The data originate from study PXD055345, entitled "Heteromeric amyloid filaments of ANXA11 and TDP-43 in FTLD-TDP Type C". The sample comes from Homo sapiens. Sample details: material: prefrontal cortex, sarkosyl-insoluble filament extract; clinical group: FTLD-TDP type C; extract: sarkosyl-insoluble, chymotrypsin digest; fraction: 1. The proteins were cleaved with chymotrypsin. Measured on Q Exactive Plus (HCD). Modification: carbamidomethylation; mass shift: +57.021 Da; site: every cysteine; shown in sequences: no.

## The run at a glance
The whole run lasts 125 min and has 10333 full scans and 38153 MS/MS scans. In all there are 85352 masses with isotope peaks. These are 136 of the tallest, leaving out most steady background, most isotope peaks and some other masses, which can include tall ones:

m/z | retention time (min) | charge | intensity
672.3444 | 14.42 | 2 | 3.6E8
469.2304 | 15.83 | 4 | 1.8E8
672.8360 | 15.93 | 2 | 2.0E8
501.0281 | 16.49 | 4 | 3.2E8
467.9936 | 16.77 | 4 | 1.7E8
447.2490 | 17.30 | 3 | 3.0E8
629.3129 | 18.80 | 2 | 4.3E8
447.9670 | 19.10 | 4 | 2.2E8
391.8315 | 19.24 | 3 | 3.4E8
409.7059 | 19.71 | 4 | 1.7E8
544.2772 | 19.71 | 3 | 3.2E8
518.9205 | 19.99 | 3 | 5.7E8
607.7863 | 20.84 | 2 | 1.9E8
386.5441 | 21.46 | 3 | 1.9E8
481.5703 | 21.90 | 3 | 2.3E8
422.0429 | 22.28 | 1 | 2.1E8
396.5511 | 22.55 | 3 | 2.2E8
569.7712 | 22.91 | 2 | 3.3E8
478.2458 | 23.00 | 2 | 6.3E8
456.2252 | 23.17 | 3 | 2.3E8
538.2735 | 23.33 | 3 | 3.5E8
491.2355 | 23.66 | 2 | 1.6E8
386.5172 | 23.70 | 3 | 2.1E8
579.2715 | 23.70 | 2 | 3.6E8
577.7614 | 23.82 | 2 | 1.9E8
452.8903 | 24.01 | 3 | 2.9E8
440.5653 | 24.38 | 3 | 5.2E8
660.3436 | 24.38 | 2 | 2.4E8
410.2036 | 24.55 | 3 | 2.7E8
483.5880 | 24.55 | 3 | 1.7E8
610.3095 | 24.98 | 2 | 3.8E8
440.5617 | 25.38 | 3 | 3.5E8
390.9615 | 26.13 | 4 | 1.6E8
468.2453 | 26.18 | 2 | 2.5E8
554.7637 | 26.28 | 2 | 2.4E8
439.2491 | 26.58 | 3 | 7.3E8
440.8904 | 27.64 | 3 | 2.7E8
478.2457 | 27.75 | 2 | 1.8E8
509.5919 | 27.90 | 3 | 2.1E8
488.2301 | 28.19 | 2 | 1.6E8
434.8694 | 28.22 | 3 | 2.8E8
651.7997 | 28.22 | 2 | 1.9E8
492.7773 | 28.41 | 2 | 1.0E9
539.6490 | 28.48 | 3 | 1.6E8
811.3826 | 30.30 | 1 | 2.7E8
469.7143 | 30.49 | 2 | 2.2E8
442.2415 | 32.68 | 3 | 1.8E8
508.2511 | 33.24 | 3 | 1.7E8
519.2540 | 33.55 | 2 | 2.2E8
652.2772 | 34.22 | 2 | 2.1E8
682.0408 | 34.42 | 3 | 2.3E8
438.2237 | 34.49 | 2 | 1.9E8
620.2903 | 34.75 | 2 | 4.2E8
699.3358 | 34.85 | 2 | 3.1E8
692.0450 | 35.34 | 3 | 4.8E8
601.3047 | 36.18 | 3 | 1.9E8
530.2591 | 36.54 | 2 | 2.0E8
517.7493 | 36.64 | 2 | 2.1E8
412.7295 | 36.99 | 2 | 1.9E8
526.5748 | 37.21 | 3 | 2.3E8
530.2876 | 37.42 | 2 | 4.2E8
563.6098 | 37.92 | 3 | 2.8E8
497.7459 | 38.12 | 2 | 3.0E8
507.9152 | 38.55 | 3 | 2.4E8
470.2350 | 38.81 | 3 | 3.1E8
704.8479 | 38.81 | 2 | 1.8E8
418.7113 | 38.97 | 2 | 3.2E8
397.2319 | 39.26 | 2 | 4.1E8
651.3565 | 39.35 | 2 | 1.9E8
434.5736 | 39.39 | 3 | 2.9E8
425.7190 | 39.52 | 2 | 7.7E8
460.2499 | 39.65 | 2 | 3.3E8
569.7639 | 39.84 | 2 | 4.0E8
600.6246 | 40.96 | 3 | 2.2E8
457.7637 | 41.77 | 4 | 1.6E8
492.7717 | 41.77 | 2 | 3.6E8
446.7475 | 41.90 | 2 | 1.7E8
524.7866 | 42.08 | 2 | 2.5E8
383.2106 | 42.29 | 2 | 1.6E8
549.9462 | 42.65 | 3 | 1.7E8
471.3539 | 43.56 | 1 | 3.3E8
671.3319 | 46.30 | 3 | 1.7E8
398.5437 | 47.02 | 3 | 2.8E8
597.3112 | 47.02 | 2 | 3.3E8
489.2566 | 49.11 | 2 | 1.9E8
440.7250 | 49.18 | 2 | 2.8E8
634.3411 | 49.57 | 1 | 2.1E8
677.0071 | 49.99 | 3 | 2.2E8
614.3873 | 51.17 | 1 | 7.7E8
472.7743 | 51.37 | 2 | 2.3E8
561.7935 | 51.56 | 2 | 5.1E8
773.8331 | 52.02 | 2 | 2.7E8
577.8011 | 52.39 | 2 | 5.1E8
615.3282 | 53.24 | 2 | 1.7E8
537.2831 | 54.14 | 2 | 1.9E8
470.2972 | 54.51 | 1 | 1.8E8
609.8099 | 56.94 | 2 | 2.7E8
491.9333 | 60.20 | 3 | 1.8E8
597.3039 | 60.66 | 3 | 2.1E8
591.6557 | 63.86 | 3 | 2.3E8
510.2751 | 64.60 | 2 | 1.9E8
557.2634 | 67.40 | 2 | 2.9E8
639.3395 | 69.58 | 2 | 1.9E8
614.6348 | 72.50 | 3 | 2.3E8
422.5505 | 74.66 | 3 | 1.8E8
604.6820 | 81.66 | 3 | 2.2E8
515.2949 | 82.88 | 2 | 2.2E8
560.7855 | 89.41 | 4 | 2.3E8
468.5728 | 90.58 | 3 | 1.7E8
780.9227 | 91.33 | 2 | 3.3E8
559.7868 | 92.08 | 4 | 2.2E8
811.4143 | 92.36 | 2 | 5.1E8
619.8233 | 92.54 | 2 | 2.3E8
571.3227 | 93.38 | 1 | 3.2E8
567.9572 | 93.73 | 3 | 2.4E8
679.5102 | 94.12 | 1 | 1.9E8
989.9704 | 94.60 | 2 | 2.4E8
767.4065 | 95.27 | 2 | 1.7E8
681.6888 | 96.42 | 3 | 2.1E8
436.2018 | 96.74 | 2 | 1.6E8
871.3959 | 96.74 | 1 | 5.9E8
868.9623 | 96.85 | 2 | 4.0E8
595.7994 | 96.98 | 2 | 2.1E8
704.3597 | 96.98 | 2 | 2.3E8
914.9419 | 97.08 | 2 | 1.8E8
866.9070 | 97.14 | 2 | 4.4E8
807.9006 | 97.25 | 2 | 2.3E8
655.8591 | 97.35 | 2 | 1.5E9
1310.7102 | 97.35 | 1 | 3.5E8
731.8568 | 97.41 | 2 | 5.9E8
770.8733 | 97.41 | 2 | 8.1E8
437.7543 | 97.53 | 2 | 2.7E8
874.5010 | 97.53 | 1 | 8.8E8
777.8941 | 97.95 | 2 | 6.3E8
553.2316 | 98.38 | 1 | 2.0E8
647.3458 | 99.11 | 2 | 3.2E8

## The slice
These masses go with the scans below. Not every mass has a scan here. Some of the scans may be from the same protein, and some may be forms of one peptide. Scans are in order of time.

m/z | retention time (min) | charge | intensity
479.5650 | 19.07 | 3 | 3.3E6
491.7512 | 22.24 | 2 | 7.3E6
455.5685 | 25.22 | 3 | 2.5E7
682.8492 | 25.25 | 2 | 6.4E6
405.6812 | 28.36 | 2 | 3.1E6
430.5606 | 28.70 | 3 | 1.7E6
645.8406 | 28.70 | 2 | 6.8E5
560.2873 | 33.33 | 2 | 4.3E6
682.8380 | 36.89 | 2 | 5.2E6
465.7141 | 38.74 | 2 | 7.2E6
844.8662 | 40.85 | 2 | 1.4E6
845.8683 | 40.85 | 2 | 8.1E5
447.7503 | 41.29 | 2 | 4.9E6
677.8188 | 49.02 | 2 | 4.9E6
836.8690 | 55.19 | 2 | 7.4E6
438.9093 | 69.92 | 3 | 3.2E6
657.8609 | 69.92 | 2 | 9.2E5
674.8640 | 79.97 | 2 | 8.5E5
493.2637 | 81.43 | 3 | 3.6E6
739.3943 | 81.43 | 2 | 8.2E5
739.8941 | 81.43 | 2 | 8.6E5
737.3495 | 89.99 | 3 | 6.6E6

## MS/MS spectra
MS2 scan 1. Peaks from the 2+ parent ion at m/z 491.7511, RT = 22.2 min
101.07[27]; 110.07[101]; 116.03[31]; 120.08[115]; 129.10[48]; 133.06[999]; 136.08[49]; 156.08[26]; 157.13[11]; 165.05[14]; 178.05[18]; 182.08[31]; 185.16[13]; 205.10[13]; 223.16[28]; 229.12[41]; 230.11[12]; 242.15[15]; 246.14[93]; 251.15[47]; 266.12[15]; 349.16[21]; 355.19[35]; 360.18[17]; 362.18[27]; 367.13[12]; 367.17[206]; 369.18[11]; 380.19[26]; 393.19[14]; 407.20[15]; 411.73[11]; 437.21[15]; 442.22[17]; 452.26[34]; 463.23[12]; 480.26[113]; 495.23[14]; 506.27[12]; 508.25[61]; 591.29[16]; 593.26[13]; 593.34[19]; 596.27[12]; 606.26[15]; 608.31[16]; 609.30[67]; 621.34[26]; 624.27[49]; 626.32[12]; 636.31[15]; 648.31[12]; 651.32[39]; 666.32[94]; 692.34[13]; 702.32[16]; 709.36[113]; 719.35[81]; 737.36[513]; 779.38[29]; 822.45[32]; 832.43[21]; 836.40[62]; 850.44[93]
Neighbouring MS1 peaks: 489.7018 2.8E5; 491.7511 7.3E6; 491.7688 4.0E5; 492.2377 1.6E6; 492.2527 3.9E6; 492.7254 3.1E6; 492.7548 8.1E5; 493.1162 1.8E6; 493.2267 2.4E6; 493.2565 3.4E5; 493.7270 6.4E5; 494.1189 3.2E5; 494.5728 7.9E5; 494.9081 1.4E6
Annotation: 133.06 y1; 737.36 b7; 367.17 b3; 709.36 a7; 480.26 b4; 110.07 immonium H; 666.32 b6; 850.44 b8; 246.14 y2; 719.35 b7-H2O; 609.30 b5; 508.25 internal QHIE; 251.15 internal HI; 229.12 y2-NH3; 452.26 a4; 822.45 a8; 116.03 y1-NH3; 223.16 internal HI-CO; 362.18 internal HIE-H2O; 101.07 immonium Q; 380.19 internal HIE; 349.16 b3-H2O; 832.43 b8-H2O; 360.18 b7-H2O²⁺; 591.29 b5-H2O; 266.12 internal QH; 242.15 internal GAI; 437.21 internal HIEG; 648.31 b6-H2O; 463.23 b4-NH3; 230.11 b2; 369.18 b7²⁺
Putative peptide: TQHIEGAIN
Estimated probability: 0.99
From: Sarcosine dehydrogenase, mitochondrial (SARDH, Q9UL12)

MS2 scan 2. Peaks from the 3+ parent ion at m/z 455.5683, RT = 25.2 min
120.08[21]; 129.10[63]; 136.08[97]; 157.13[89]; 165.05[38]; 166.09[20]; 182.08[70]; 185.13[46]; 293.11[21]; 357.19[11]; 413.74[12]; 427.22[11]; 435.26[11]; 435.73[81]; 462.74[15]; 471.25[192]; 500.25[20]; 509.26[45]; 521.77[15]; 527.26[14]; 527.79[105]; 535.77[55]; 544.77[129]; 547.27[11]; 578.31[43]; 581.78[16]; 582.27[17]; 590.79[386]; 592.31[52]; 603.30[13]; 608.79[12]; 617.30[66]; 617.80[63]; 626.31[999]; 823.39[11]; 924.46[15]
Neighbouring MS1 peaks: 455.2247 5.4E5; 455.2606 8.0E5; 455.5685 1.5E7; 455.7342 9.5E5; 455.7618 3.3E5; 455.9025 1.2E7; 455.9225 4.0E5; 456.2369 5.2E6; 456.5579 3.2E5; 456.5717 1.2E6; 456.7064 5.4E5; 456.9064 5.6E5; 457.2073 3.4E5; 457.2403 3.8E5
Annotation: 626.31 y10²⁺; 590.79 y9²⁺; 527.79 b9²⁺; 136.08 immonium Y; 157.13 a2; 182.08 y1; 617.30 y10-H2O²⁺; 617.80 y10-NH3²⁺; 592.31 b10²⁺; 185.13 b2; 293.11 y2-H2O; 582.27 y9-NH3²⁺; 581.78 y9-H2O²⁺; 413.74 b7²⁺; 547.27 y8²⁺; 823.39 y6
Putative peptide: IASNRQRLDEY
Estimated probability: 0.98
From: Sarcosine dehydrogenase, mitochondrial (SARDH, Q9UL12)

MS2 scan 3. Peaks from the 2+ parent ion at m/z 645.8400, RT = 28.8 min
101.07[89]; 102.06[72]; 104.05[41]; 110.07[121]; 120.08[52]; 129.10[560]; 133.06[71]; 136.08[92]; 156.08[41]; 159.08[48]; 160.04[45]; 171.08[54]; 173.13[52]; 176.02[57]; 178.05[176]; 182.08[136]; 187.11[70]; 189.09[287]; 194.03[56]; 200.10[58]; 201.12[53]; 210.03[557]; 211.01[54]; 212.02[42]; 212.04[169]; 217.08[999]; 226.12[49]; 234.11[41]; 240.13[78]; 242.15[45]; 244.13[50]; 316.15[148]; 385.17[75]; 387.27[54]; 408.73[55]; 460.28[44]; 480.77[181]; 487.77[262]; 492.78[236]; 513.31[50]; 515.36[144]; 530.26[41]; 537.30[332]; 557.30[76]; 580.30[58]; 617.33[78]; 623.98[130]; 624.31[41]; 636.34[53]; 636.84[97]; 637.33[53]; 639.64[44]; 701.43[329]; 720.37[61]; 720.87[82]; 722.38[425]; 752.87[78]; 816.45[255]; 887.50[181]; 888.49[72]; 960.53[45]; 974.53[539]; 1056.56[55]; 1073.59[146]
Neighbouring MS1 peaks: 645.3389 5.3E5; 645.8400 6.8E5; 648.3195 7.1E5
Annotation: 217.08 b2; 974.53 y9; 537.30 y10²⁺; 701.43 y6; 189.09 a2; 487.77 y9²⁺; 816.45 y7; 887.50 y8; 316.15 b3; 1073.59 y10; 515.36 y4; 636.84 parent-H2O²⁺ 13C; 385.17 b4-H2O; 102.06 immonium E; 187.11 internal VS; 408.73 y7²⁺; 1056.56 y10-NH3; 387.27 y3; 636.34 parent-H2O²⁺; 513.31 internal EKRV; 159.08 internal SA; 530.26 b10²⁺
Putative peptide: SEVSADGEKRVL as its M+1 isotope
Estimated probability: 0.99
From: DENN domain-containing protein 10 (DENND10, Q8TCE6) (or a close relative)

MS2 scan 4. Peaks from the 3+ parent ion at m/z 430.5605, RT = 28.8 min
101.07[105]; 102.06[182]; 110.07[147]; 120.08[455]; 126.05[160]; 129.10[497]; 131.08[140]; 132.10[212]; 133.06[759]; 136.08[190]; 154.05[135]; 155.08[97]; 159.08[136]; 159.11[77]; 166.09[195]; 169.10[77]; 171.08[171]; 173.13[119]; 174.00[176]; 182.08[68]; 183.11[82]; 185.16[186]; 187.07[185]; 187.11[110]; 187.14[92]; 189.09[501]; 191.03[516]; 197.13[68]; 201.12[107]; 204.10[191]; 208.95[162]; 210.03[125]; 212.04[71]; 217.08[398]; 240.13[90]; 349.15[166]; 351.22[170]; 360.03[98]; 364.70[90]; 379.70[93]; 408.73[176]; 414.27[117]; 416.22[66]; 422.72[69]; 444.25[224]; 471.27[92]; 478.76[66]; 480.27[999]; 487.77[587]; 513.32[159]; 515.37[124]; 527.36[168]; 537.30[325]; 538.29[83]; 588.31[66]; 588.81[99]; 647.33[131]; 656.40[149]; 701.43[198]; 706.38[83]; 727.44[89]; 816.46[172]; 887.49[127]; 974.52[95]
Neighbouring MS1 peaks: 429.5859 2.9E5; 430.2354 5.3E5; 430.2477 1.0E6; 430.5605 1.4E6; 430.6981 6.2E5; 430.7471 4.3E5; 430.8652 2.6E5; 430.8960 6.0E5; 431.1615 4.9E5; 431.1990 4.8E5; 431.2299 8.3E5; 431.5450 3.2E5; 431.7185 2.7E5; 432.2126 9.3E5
Annotation: 487.77 y9²⁺; 189.09 a2; 217.08 b2; 537.30 y10²⁺; 444.25 y8²⁺; 132.10 y1; 701.43 y6; 102.06 immonium E; 408.73 y7²⁺; 816.46 y7; 351.22 y6²⁺; 513.32 internal EKRV; 887.49 y8; 515.37 y4; 974.52 y9; 471.27 internal GEKR; 478.76 y9-H2O²⁺
Putative peptide: SEVSADGEKRVL
Estimated probability: 0.99
From: DENN domain-containing protein 10 (DENND10, Q8TCE6) (or a close relative)

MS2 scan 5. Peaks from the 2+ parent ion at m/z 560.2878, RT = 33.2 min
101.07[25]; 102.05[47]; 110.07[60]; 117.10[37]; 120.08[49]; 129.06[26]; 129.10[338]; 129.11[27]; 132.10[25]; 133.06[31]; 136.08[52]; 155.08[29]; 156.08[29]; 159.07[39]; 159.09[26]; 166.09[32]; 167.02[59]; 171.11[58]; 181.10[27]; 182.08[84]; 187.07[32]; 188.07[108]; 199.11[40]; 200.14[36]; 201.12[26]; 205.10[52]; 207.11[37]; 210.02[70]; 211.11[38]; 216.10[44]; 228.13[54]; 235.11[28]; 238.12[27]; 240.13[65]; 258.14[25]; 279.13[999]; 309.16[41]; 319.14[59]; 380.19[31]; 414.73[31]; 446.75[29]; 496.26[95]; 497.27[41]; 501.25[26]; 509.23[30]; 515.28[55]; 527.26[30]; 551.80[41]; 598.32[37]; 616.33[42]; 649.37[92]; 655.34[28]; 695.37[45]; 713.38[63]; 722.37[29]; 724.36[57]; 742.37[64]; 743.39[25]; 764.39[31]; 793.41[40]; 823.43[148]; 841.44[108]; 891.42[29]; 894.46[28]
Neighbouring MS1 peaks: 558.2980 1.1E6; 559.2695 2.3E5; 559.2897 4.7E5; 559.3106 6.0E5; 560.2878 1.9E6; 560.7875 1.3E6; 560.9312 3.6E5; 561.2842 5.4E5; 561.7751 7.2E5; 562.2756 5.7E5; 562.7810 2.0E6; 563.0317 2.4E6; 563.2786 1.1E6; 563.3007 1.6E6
Annotation: 279.13 y2; 823.43 b9-H2O; 841.44 b9; 496.26 y9²⁺; 182.08 y1; 240.13 internal EK-H2O; 742.37 b8; 171.11 internal PT-CO; 724.36 b8-H2O; 136.08 immonium Y; 102.05 immonium E; 309.16 b4-H2O; 199.11 internal PT; 793.41 y7; 380.19 b5-H2O; 509.23 b6-H2O; 722.37 y6; 155.08 internal GP; 655.34 b7; 894.46 y8; 181.10 internal PT-H2O; 129.06 b2; 258.14 internal EK; 101.07 a2
Putative peptide: AGPTAEKSVPY
Estimated probability: 0.99
From: Sarcosine dehydrogenase, mitochondrial (SARDH, Q9UL12)

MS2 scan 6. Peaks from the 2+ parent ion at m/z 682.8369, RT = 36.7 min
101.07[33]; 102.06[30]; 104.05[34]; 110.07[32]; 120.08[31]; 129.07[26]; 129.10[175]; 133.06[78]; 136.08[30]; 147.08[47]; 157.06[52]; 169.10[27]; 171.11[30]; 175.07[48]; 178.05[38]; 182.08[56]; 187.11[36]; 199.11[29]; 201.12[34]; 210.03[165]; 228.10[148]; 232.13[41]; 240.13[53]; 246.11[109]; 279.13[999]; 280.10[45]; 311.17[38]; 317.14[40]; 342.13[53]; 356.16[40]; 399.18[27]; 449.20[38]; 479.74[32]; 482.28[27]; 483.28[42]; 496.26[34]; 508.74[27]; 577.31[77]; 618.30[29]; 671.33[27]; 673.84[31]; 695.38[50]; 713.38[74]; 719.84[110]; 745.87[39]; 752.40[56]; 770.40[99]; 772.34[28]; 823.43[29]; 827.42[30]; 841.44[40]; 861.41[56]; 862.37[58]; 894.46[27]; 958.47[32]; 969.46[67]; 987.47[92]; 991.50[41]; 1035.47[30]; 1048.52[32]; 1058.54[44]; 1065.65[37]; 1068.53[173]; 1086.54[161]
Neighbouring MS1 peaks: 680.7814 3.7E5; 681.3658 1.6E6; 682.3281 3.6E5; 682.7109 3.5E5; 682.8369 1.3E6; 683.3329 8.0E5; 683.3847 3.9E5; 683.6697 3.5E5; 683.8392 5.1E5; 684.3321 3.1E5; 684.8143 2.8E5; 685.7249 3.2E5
Relative to scan 5, this peptide measures about 245.10 Da heavier. Shared peaks include scan 5's y1, y2, y8 and y9²⁺. Shifted by that mass: that scan's b8 to 987.47 (b11 here), b9 to 1086.54 (b12 here).
Annotation: 279.13 y2; 1068.53 b12-H2O; 1086.54 b12; 228.10 b3-H2O; 246.11 b3; 987.47 b11; 969.46 b11-H2O; 182.08 y1; 157.06 b2-H2O; 175.07 b2; 147.08 a2; 1058.54 a12; 991.50 y9; 317.14 b4; 356.16 b5-H2O; 187.11 internal SV; 496.26 y9²⁺; 101.07 internal AG-CO; 1048.52 y10; 673.84 parent-H2O²⁺; 136.08 immonium Y; 102.06 immonium E; 171.11 internal PT-CO; 199.11 internal PT; 772.34 b9; 169.10 internal SV-H2O; 894.46 y8; 399.18 internal PTAE; 129.07 internal AG
Putative peptide: SSAAGPTAEKSVPY
Estimated probability: 0.99
From: Sarcosine dehydrogenase, mitochondrial (SARDH, Q9UL12)

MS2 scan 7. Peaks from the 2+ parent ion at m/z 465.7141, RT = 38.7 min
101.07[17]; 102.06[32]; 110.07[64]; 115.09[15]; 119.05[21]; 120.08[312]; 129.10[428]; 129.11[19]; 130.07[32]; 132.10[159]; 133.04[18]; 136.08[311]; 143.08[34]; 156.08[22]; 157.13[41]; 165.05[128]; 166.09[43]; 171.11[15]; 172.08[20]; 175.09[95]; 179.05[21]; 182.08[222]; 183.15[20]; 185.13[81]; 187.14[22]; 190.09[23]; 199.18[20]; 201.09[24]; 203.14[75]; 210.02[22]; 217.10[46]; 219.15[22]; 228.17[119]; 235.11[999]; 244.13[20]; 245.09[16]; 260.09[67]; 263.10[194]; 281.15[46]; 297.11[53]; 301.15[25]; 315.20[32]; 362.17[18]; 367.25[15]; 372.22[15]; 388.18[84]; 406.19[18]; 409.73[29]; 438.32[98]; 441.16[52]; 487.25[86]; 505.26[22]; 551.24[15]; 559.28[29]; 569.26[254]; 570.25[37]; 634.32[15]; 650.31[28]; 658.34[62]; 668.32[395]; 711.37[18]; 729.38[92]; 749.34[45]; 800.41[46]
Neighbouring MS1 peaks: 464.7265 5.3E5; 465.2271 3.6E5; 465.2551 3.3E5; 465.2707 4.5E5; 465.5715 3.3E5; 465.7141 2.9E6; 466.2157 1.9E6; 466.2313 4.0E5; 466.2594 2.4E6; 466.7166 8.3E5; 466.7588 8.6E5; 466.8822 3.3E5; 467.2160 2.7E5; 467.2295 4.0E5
Annotation: 235.11 a2; 668.32 y6; 120.08 immonium F; 136.08 immonium Y; 569.26 y5; 182.08 y1; 263.10 b2; 228.17 internal VK; 388.18 internal KSGD; 260.09 internal SGD; 297.11 y2; 441.16 y4; 749.34 b7; 315.20 internal VKS; 650.31 y6-H2O; 362.17 b3; 245.09 b2-H2O; 551.24 y5-H2O; 634.32 b6; 372.22 internal VKSG
Putative peptide: DFVKSGDY
Estimated probability: 0.99
From: Sarcosine dehydrogenase, mitochondrial (SARDH, Q9UL12)
Another precursor seems to contribute: KTAEEVAAL [z=2] - 132.10 y1; 203.14 y2; 559.28 b5; 658.34 b6; 729.38 b7; 800.41 b8

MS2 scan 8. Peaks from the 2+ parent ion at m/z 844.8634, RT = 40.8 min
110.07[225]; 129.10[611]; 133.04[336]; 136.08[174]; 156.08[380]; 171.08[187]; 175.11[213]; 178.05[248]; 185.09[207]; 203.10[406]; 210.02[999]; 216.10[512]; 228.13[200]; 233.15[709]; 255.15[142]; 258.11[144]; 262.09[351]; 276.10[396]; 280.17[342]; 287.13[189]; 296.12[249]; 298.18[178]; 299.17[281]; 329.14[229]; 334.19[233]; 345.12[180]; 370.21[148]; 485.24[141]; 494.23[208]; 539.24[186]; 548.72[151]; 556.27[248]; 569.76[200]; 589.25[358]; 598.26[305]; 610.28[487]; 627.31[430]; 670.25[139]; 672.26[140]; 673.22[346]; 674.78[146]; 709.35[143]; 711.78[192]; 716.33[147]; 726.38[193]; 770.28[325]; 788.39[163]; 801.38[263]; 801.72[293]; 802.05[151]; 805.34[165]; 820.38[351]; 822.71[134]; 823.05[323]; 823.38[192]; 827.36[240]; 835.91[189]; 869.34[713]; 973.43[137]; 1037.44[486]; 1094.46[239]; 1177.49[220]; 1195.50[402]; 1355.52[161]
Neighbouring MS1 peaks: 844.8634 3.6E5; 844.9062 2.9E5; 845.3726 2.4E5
Annotation: 869.34 b8; 233.15 y2; 1037.44 b10; 1195.50 b12; 589.25 b12-H2O²⁺; 820.38 y8; 133.04 immonium C(cam); 598.26 b12²⁺; 1094.46 b11; 334.19 b3; 110.07 immonium H; 1177.49 b12-H2O; 494.23 y4; 1355.52 b13; 973.43 b10-CH4SO
Putative peptide: VPHDGTM[Oxidation]DPAGTCTTL
Estimated probability: 0.90
From: Sarcosine dehydrogenase, mitochondrial (SARDH, Q9UL12)

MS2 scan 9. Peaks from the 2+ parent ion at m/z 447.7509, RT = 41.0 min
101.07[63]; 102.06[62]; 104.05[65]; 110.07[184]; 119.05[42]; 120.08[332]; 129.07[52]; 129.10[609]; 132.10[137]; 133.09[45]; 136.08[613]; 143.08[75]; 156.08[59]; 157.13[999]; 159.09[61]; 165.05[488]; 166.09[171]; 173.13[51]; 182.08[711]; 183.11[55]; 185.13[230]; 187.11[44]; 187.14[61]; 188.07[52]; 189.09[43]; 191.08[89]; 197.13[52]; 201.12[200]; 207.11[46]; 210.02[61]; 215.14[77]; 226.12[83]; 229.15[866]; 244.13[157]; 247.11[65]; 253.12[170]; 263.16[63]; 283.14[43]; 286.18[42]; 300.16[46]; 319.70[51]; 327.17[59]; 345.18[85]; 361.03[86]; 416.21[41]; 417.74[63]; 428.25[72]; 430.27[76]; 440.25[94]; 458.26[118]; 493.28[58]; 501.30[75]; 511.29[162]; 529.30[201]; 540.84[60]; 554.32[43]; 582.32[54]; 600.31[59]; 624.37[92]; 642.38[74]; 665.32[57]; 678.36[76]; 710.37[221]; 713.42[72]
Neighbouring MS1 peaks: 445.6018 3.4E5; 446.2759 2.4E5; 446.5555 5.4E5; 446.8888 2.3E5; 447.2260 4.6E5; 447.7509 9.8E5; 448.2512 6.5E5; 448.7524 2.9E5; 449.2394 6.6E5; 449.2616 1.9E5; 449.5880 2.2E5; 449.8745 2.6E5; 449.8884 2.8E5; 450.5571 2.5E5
Annotation: 157.13 a2; 182.08 y1; 136.08 immonium Y; 185.13 b2; 710.37 y6; 529.30 b5; 253.12 y2; 511.29 b5-H2O; 458.26 internal IDKT; 624.37 b6-H2O; 345.18 internal DKT; 501.30 a5; 642.38 b6; 713.42 b7; 428.25 b4; 327.17 internal DKT-H2O; 300.16 b3; 286.18 internal TIA
Putative peptide: AIDKTIAY
Estimated probability: 0.98
From: Sarcosine dehydrogenase, mitochondrial (SARDH, Q9UL12)

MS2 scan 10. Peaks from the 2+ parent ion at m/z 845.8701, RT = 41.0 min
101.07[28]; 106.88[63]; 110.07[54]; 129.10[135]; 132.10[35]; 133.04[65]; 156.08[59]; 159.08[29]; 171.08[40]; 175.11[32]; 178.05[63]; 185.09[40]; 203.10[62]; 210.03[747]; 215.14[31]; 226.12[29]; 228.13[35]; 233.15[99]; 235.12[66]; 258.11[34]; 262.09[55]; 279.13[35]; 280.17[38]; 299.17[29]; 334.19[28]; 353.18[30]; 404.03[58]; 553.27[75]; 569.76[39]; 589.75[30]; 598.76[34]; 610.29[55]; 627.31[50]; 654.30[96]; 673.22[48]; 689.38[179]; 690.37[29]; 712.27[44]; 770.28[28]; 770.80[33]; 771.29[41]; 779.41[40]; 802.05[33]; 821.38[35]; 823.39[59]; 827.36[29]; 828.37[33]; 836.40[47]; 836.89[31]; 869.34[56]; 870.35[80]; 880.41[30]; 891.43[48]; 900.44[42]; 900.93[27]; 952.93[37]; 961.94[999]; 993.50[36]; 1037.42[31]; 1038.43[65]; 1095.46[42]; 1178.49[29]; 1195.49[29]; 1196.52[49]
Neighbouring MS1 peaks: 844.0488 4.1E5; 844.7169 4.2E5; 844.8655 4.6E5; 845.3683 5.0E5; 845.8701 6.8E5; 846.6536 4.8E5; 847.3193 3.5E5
Annotation: 233.15 y2; 870.35 b8 13C; 1038.43 b10 13C; 133.04 immonium C(cam); 869.34 b8; 110.07 immonium H; 132.10 y1; 215.14 y2-H2O; 1037.42 b10; 1195.49 b12; 334.19 y3
Putative peptide: VPHDGTM[Oxidation]DPAGTCTTL as its M+2 isotope
Estimated probability: 0.90
From: Sarcosine dehydrogenase, mitochondrial (SARDH, Q9UL12)

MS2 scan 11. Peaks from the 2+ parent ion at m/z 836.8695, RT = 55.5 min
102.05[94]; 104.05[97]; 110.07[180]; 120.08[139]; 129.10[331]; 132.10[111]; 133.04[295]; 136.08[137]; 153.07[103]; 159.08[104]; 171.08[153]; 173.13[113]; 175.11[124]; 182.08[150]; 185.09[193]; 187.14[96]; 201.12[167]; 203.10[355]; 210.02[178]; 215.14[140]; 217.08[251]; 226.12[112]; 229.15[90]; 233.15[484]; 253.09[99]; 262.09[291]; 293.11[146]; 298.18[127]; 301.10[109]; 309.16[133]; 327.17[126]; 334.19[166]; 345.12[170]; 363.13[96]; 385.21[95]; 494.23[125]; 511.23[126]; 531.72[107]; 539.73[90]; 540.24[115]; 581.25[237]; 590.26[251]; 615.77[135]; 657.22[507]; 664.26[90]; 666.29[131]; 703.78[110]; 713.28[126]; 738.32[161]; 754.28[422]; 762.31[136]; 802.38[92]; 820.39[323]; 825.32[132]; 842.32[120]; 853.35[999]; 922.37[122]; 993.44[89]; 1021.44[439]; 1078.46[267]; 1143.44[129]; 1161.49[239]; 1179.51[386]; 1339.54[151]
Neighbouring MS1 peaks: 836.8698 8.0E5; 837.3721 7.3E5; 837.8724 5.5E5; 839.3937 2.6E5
Against scan 8, the neutral mass is about 15.99 Da lighter. Recurring here: scan 8's b3, y2, y4 and y8. Shifted by that mass, divided by the ion's charge: that scan's b8 to 853.35, b10 to 1021.44, b11 to 1078.46, b12 to 1179.51, b12²⁺ to 590.26.
Annotation: 853.35 b8; 233.15 y2; 1021.44 b10; 1179.51 b12; 203.10 internal TT; 820.39 y8; 133.04 immonium C(cam); 262.09 internal TC; 1078.46 b11; 590.26 b12²⁺; 1161.49 b12-H2O; 581.25 b12-H2O²⁺; 185.09 internal TT-H2O; 110.07 immonium H; 345.12 internal TCT-H2O; 334.19 b3; 738.32 b7; 1339.54 b13; 215.14 y2-H2O; 762.31 b15-H2O²⁺; 327.17 internal PAGT; 511.23 b10²⁺; 494.23 y4; 175.11 internal TT-CO; 540.24 b11²⁺ 13C; 226.12 internal PAG; 132.10 y1; 159.08 internal GT; 253.09 internal HD; 104.05 immonium M; 363.13 internal TCT; 802.38 y8-H2O; 539.73 b11²⁺; 993.44 a10
Putative peptide: VPHDGTMDPAGTCTTL
Estimated probability: 0.99
From: Sarcosine dehydrogenase, mitochondrial (SARDH, Q9UL12)

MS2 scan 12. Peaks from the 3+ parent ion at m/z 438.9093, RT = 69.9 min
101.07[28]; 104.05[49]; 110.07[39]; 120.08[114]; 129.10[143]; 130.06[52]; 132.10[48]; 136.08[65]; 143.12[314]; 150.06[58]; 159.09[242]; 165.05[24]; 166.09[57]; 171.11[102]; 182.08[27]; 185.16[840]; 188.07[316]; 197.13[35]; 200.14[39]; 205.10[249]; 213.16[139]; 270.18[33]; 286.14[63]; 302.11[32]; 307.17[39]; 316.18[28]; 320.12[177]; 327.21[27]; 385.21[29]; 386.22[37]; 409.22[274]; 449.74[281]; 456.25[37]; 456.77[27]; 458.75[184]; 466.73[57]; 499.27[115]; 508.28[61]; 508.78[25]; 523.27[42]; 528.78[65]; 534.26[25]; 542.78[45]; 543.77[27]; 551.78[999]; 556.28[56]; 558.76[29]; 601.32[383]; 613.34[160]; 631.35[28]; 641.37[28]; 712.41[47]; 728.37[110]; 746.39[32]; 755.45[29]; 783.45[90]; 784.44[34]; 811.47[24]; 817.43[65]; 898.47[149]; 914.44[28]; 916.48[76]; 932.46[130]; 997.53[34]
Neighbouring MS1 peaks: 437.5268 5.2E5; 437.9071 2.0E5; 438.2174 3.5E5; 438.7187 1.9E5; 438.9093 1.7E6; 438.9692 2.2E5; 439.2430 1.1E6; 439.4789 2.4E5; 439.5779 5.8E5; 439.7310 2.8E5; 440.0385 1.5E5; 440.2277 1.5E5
Annotation: 551.78 y10²⁺; 185.16 a2; 601.32 y11²⁺; 143.12 internal GL-CO; 409.22 y7²⁺; 205.10 y1; 159.09 immonium W; 320.12 y2; 213.16 b2; 932.46 y8; 171.11 internal GL; 817.43 y7; 286.14 internal GLD; 466.73 y8²⁺; 542.78 y10-H2O²⁺; 523.27 y9²⁺; 200.14 internal KA; 456.25 internal LDAR; 270.18 b3; 302.11 y2-H2O; 385.21 internal VGLD; 914.44 y8-H2O
Putative peptide: LVGLDARKAADW
Estimated probability: 0.99
From: Sarcosine dehydrogenase, mitochondrial (SARDH, Q9UL12)

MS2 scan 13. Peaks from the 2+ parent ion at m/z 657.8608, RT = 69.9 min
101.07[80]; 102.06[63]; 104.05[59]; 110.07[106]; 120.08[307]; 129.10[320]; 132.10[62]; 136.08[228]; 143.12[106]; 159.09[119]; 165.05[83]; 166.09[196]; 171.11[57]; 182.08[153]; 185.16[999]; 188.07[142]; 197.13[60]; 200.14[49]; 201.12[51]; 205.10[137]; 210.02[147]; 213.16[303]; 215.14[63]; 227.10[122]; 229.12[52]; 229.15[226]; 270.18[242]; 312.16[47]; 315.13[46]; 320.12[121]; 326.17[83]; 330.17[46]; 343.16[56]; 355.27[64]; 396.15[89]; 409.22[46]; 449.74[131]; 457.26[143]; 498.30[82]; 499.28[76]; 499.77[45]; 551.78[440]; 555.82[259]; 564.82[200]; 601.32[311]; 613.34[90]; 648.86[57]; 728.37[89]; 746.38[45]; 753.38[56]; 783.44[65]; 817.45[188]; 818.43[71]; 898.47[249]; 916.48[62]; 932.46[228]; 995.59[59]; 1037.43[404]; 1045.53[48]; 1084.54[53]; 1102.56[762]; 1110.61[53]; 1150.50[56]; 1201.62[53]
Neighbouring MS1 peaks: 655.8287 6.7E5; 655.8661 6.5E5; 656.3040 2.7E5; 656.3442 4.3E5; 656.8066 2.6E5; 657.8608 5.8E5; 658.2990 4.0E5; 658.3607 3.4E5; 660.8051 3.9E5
The same neutral mass as scan 12, in a different charge state and at about the same time. Recurring here: scan 12's b2, b3, y1, y2, y7²⁺, y8, y10²⁺ and y11²⁺.
Annotation: 185.16 a2; 1102.56 y10; 551.78 y10²⁺; 601.32 y11²⁺; 213.16 b2; 555.82 b11²⁺; 270.18 b3; 932.46 y8; 205.10 y1; 320.12 y2; 159.09 immonium W; 143.12 internal GL-CO; 498.30 b10²⁺; 995.59 b10; 648.86 parent-H2O²⁺; 171.11 internal GL; 1201.62 y11; 1084.54 y10-H2O; 229.12 internal LD; 201.12 internal LD-CO; 200.14 internal KA; 1045.53 y9; 409.22 y7²⁺
Putative peptide: LVGLDARKAADW
Estimated probability: 0.99
From: Sarcosine dehydrogenase, mitochondrial (SARDH, Q9UL12)

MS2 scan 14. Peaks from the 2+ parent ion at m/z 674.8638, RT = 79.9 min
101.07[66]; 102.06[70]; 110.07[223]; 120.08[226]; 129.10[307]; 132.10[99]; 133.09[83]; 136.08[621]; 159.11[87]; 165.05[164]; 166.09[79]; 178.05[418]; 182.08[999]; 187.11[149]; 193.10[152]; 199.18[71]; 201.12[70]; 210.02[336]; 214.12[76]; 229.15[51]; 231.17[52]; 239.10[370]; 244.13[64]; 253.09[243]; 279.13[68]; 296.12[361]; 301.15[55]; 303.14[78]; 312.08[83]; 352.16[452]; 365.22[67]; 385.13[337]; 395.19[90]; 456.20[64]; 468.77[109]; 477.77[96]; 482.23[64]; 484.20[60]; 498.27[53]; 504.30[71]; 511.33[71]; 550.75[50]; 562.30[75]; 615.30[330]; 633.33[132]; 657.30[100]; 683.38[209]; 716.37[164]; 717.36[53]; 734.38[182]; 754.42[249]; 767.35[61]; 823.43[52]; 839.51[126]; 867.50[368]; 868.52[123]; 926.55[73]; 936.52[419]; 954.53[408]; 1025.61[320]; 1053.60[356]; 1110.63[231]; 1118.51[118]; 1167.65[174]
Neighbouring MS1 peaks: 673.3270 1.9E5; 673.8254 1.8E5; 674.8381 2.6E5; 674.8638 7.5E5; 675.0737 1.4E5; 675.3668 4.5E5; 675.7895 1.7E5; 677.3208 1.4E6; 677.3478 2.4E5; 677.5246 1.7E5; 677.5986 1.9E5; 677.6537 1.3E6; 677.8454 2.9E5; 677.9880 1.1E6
Annotation: 182.08 y1; 136.08 immonium Y; 936.52 b9-H2O; 954.53 b9; 239.10 y2; 867.50 b8; 296.12 y3; 1053.60 b10; 1025.61 a10; 754.42 b7; 1110.63 b11; 683.38 b6; 1167.65 b12; 187.11 internal SV; 839.51 a8; 468.77 b9-H2O²⁺; 477.77 b9²⁺; 395.19 y4; 159.11 internal SV-CO; 214.12 internal VGG; 511.33 b4; 201.12 internal LS; 101.07 immonium Q; 244.13 internal SVG; 482.23 y5; 301.15 internal SVGG
Putative peptide: LRLQGDALSVGGY
Estimated probability: 0.99
From: Sarcosine dehydrogenase, mitochondrial (SARDH, Q9UL12)

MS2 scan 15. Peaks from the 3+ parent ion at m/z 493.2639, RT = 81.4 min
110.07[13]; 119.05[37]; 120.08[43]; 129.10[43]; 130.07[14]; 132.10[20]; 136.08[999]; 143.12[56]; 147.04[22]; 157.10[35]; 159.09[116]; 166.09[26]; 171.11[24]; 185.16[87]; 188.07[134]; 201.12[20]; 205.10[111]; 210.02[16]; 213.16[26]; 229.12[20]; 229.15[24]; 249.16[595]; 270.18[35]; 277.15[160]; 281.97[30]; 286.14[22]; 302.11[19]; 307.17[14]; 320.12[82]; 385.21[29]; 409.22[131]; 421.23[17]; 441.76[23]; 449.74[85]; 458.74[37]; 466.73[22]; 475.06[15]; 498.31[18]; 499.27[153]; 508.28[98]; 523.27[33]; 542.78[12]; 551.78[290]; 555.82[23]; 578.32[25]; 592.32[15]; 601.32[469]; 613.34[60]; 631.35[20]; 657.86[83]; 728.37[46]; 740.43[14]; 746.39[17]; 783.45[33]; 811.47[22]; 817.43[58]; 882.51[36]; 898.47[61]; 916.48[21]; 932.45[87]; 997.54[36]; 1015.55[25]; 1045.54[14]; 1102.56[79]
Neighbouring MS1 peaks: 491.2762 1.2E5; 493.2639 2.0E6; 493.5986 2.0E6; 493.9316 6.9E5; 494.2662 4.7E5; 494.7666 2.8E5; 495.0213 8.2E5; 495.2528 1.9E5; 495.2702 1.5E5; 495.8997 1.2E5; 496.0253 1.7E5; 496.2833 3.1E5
Relative to scan 13, this peptide measures about 163.06 Da heavier. Recurring here: scan 13's y1, y2, y7²⁺, y8, y9, y10, y10²⁺ and y11²⁺.
Annotation: 136.08 immonium Y; 249.16 a2; 601.32 y11²⁺; 551.78 y10²⁺; 277.15 b2; 409.22 y7²⁺; 159.09 immonium W; 205.10 y1; 185.16 internal LV-CO; 932.45 y8; 657.86 y12²⁺; 320.12 y2; 1102.56 y10; 817.43 y7; 143.12 internal GL-CO; 129.10 internal VG-CO; 157.10 internal VG; 270.18 internal LVG; 523.27 y9²⁺; 385.21 internal VGLD; 213.16 internal LV; 171.11 internal GL; 466.73 y8²⁺; 286.14 internal GLD; 201.12 internal LD-CO; 229.12 internal LD; 302.11 y2-H2O; 746.39 y6; 592.32 y11-H2O²⁺; 1045.54 y9; 542.78 y10-H2O²⁺
Putative peptide: YLVGLDARKAADW
Estimated probability: 0.99
From: Sarcosine dehydrogenase, mitochondrial (SARDH, Q9UL12)

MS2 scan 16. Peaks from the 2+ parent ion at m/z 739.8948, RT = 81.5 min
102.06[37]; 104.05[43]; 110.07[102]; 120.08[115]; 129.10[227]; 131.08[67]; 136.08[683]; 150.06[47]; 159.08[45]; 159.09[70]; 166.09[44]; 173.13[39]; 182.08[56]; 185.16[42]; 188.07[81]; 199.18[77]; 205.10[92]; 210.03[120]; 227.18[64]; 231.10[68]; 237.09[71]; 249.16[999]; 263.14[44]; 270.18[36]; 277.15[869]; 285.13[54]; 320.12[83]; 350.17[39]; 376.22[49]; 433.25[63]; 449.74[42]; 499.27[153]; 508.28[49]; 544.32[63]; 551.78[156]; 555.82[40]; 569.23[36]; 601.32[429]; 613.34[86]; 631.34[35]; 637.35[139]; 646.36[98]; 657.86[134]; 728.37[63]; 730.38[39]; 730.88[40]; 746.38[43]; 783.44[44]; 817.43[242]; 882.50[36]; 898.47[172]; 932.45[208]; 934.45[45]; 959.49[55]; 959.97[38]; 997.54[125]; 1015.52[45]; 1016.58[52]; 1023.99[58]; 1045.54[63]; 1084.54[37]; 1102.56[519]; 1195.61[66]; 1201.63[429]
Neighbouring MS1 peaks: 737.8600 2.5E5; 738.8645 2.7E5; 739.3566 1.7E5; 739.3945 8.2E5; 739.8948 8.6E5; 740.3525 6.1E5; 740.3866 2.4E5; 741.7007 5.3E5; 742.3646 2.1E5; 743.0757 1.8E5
Annotation: 249.16 a2; 277.15 b2; 136.08 immonium Y; 1102.56 y10; 601.32 y11²⁺; 1201.63 y11; 817.43 y7; 932.45 y8; 551.78 y10²⁺; 637.35 b12²⁺; 657.86 y12²⁺; 205.10 y1; 320.12 y2; 159.09 immonium W; 433.25 b4; 544.32 b10²⁺; 1045.54 y9; 1016.58 b9; 376.22 b3; 730.88 parent-NH3²⁺; 1084.54 y10-H2O; 270.18 internal LVG
Putative peptide: YLVGLDARKAADW as its M+1 isotope
Estimated probability: 0.99
From: Sarcosine dehydrogenase, mitochondrial (SARDH, Q9UL12)

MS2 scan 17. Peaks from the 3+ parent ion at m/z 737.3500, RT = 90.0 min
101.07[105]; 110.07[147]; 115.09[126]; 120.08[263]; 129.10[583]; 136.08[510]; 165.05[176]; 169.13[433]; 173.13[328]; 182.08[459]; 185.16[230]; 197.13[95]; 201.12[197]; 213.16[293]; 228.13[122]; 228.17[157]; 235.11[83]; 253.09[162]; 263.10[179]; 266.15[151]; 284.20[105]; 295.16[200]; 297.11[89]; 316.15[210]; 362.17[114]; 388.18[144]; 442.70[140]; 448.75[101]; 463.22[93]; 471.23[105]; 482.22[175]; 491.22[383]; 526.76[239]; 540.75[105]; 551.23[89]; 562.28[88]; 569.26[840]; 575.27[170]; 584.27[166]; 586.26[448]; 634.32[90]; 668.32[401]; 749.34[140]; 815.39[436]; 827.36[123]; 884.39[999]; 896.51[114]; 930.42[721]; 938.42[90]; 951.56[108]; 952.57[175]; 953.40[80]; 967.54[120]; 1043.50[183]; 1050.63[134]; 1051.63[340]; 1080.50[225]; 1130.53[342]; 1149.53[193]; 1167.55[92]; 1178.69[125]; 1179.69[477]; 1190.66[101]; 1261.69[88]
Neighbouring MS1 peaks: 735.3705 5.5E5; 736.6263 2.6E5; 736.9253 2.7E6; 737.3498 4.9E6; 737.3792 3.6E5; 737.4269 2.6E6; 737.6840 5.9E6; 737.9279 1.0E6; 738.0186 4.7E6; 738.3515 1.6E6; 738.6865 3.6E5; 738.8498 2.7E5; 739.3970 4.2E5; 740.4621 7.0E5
Compared with scan 7, this peptide measures about 1279.61 Da heavier. The peaks in common include scan 7's y1, y2, y5 and y6.
Annotation: 884.39 b9; 569.26 y5; 930.42 y8; 136.08 immonium Y; 182.08 y1; 586.26 b5; 815.39 y7; 169.13 internal PV-CO; 668.32 y6; 491.22 b10²⁺; 1130.53 y10; 173.13 internal SL-CO; 120.08 immonium F; 316.15 internal SLD; 201.12 internal SL; 1149.53 b12-H2O; 1043.50 y9; 263.10 internal DF; 482.22 b10-H2O²⁺; 575.27 b12-H2O²⁺; 584.27 b12²⁺; 253.09 internal HD; 228.17 internal VK; 110.07 immonium H; 388.18 internal KSGD; 442.70 b9²⁺; 827.36 b8; 362.17 internal DFV; 471.23 b4; 197.13 internal PV; 463.22 internal SLDF; 1167.55 b12; 297.11 y2; 235.11 internal DF-CO
Putative peptide: GYIHDPSGGPVSLDFVKSGDY
Estimated probability: 0.99
From: Sarcosine dehydrogenase, mitochondrial (SARDH, Q9UL12)

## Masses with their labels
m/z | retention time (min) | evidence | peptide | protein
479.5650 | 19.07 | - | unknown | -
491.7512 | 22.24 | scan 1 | TQHIEGAIN | SARDH
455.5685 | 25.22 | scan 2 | IASNRQRLDEY | SARDH
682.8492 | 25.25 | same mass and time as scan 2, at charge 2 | IASNRQRLDEY | SARDH
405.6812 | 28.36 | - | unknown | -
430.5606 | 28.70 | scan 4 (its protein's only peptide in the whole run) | SEVSADGEKRVL | DENND10 (or a close relative) (rests on one peptide)
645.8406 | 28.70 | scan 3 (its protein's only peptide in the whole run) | SEVSADGEKRVL as its M+1 isotope | DENND10 (or a close relative) (rests on one peptide)
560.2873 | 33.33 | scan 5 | AGPTAEKSVPY | SARDH
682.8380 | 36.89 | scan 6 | SSAAGPTAEKSVPY | SARDH
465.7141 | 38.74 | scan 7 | DFVKSGDY | SARDH
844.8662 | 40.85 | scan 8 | VPHDGTM[Oxidation]DPAGTCTTL | SARDH
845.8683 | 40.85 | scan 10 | VPHDGTM[Oxidation]DPAGTCTTL as its M+2 isotope | SARDH
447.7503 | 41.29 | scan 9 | AIDKTIAY | SARDH
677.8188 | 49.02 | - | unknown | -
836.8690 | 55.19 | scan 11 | VPHDGTMDPAGTCTTL | SARDH
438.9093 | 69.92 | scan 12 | LVGLDARKAADW | SARDH
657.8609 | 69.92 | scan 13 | LVGLDARKAADW | SARDH
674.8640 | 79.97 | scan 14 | LRLQGDALSVGGY | SARDH
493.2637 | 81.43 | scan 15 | YLVGLDARKAADW | SARDH
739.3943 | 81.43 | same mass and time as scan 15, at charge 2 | YLVGLDARKAADW | SARDH
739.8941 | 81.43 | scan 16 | YLVGLDARKAADW as its M+1 isotope | SARDH
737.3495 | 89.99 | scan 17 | GYIHDPSGGPVSLDFVKSGDY | SARDH

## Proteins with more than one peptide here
- Scans 1, 2, 5, 6, 7, 8, 9, 10, 11, 12, 13, 14, 15, 16 and 17: 11 peptides of Sarcosine dehydrogenase, mitochondrial (SARDH, Q9UL12). These scans cover residues 29-42, 155-165, 205-220, 319-331, 358-366, 580-592 and 860-888 of its 918 residues.